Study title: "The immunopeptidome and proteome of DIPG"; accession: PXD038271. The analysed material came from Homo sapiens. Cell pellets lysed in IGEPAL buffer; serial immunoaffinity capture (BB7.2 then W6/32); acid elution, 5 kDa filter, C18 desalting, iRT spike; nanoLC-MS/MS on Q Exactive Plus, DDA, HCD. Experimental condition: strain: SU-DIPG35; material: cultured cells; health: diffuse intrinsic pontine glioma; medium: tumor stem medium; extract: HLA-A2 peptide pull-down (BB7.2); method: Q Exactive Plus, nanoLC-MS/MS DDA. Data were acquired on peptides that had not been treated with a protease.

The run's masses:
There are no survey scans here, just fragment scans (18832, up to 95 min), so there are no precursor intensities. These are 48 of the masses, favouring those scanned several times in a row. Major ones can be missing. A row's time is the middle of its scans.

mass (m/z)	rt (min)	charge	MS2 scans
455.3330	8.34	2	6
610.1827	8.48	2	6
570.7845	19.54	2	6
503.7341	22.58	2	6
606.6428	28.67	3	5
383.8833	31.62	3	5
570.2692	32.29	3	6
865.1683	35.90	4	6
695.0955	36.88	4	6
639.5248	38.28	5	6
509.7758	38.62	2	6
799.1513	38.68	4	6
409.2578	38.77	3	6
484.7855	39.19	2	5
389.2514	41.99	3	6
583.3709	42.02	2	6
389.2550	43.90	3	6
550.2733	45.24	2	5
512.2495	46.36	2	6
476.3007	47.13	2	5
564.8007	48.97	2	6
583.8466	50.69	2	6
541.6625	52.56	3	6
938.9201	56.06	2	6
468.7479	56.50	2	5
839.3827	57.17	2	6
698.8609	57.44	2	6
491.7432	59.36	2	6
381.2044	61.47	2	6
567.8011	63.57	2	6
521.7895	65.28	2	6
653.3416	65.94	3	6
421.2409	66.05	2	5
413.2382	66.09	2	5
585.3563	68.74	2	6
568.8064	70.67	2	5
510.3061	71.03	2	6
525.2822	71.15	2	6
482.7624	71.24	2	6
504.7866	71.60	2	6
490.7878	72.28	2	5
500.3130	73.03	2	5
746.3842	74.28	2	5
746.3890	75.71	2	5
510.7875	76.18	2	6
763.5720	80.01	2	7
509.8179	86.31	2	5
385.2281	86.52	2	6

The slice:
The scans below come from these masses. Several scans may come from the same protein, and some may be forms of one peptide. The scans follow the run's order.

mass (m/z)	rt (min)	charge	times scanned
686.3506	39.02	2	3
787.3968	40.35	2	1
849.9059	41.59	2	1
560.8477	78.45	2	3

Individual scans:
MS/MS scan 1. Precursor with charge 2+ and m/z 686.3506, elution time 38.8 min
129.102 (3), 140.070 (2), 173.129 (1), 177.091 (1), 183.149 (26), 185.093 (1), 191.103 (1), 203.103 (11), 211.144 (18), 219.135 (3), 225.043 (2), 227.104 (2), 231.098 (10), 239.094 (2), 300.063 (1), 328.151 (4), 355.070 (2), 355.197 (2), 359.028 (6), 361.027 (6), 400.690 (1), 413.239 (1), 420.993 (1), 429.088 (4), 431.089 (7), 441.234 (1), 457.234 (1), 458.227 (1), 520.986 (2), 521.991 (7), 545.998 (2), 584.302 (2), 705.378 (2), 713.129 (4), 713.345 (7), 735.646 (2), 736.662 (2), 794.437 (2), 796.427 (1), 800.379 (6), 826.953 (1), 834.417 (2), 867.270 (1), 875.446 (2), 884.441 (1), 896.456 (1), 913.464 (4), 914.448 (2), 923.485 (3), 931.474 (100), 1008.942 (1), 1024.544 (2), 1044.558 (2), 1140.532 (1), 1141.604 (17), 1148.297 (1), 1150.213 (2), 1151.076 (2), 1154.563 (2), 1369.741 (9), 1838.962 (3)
Peptide candidates:
  TEPLPEKTQESL | near certain
Interpreted peaks: 931.474 y8 | 183.149 PL-CO internal | 211.144 PL internal | 1141.604 y10 | 203.103 a2 | 231.098 b2 | 713.345 PEKTQE internal | 328.151 b3 | 913.464 y8-H2O | 219.135 y2 | 355.197 PEK internal | 705.378 y6 | 584.302 PEKTQ internal | 834.417 y7 | 914.448 y8-NH3 | 1044.558 y9 | 1024.544 b9 | 227.104 EP internal | 413.239 a4 | 458.227 y4-H2O | 441.234 b4 | 457.234 y8-H2O²⁺

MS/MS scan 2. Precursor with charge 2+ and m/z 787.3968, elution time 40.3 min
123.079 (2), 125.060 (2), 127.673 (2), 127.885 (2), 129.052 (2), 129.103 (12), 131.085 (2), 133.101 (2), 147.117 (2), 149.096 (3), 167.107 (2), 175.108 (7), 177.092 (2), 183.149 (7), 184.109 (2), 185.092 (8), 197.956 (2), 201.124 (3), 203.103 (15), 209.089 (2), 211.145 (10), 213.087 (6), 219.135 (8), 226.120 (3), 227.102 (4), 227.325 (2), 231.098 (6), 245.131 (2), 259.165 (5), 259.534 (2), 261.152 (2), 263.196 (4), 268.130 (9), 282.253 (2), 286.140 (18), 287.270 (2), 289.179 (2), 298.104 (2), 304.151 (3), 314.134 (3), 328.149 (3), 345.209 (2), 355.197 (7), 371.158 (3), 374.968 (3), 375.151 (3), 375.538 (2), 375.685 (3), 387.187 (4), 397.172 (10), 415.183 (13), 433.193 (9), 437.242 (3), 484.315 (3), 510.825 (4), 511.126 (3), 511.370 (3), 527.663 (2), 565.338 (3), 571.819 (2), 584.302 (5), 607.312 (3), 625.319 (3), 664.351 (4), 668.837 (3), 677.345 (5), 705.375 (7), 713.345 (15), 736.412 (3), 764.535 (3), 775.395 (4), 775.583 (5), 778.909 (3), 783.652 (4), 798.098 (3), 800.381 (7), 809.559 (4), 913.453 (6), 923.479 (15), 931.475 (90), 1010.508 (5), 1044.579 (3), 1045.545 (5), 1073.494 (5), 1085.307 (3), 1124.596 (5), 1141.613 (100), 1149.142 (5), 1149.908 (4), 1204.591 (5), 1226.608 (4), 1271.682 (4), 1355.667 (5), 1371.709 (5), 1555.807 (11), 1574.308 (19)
Compared with scan 1, this peptide measures about 202.09 Da heavier. Recurring here: scan 1's y2, y6, y8 and y10. Shifted by that mass: that scan's b2 to 433.193 (b4 here).
Peptide candidates:
  TTTEPLPEKTQESL | near certain
Interpreted peaks: 1141.613 y10 | 931.475 y8 | 286.140 b3-H2O | 713.345 b13-NH3²⁺ | 203.103 b2 | 415.183 b4-H2O | 211.145 PL internal | 433.193 b4 | 185.092 b2-H2O | 219.135 y2 | 183.149 PL-CO internal | 355.197 PEK internal | 175.108 a2 | 705.375 y6 | 913.453 y8-H2O | 213.087 TE-H2O internal | 231.098 TE internal | 1355.667 b12 | 1371.709 y12 | 584.302 PEKTQ internal | 677.345 y12-H2O²⁺ | 1124.596 y10-NH3 | 1226.608 b11 | 227.102 EP internal | 304.151 b3 | 565.338 PLPEK internal | 201.124 y2-H2O | 328.149 TEP internal | 625.319 b6-H2O | 437.242 EPLP internal

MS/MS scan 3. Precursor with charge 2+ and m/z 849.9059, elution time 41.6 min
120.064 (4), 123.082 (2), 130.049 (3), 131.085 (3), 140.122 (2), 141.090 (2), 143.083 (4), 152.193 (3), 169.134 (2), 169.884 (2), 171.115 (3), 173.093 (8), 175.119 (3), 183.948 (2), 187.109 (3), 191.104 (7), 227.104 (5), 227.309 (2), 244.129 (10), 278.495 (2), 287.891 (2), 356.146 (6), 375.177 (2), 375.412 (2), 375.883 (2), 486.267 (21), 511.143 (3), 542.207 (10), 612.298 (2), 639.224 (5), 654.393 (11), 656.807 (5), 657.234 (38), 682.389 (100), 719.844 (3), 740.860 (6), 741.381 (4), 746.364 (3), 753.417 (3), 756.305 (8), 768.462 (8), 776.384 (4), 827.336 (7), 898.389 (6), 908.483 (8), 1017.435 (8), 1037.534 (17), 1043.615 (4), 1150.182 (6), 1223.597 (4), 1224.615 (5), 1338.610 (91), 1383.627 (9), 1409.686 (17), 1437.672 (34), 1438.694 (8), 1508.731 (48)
Peptide candidates:
  LRTDPVPEEGEDVAAT | near certain
Interpreted peaks: 682.389 b6 | 1338.610 b12 | 1508.731 b14 | 657.234 PEEGED internal | 1437.672 b13 | 486.267 b4 | 1037.534 b9 | 1409.686 a13 | 654.393 a6 | 244.129 y3-H2O | 542.207 PEEGE internal | 908.483 b8 | 173.093 y2-H2O | 1017.435 y10 | 191.104 y2 | 356.146 PEE internal | 227.104 PE internal | 120.064 y1 | 1223.597 b11 | 143.083 AA internal | 746.364 b14-NH3²⁺ | 612.298 b11²⁺

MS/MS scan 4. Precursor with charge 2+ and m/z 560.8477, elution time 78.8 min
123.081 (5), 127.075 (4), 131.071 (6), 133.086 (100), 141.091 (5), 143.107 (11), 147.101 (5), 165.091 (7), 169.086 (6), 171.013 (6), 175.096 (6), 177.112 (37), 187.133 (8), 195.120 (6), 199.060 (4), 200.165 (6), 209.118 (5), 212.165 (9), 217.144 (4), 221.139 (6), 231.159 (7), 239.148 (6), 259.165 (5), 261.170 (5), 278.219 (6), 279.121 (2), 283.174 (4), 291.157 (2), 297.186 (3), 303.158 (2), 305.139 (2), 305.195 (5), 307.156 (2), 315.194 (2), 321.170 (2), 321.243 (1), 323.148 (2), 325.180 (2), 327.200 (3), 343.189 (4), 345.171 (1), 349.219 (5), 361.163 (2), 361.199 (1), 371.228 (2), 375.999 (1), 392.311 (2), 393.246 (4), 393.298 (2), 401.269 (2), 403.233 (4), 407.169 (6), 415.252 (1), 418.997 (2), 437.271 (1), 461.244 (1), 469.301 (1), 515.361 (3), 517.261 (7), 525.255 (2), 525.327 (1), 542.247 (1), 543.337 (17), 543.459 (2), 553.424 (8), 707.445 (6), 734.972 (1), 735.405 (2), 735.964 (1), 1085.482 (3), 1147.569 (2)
Peptide candidates: no confident match

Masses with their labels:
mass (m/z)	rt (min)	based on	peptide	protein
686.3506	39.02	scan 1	TEPLPEKTQESL	TPD52
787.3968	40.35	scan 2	TTTEPLPEKTQESL	TPD52
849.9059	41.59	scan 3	LRTDPVPEEGEDVAAT	TPD52
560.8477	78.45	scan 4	unknown	-

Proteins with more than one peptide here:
- Scans 1, 2 and 3: 3 peptides of Tumor protein D52 (TPD52, P55327). These scans cover residues 49-64 and 211-224 of its 224 residues.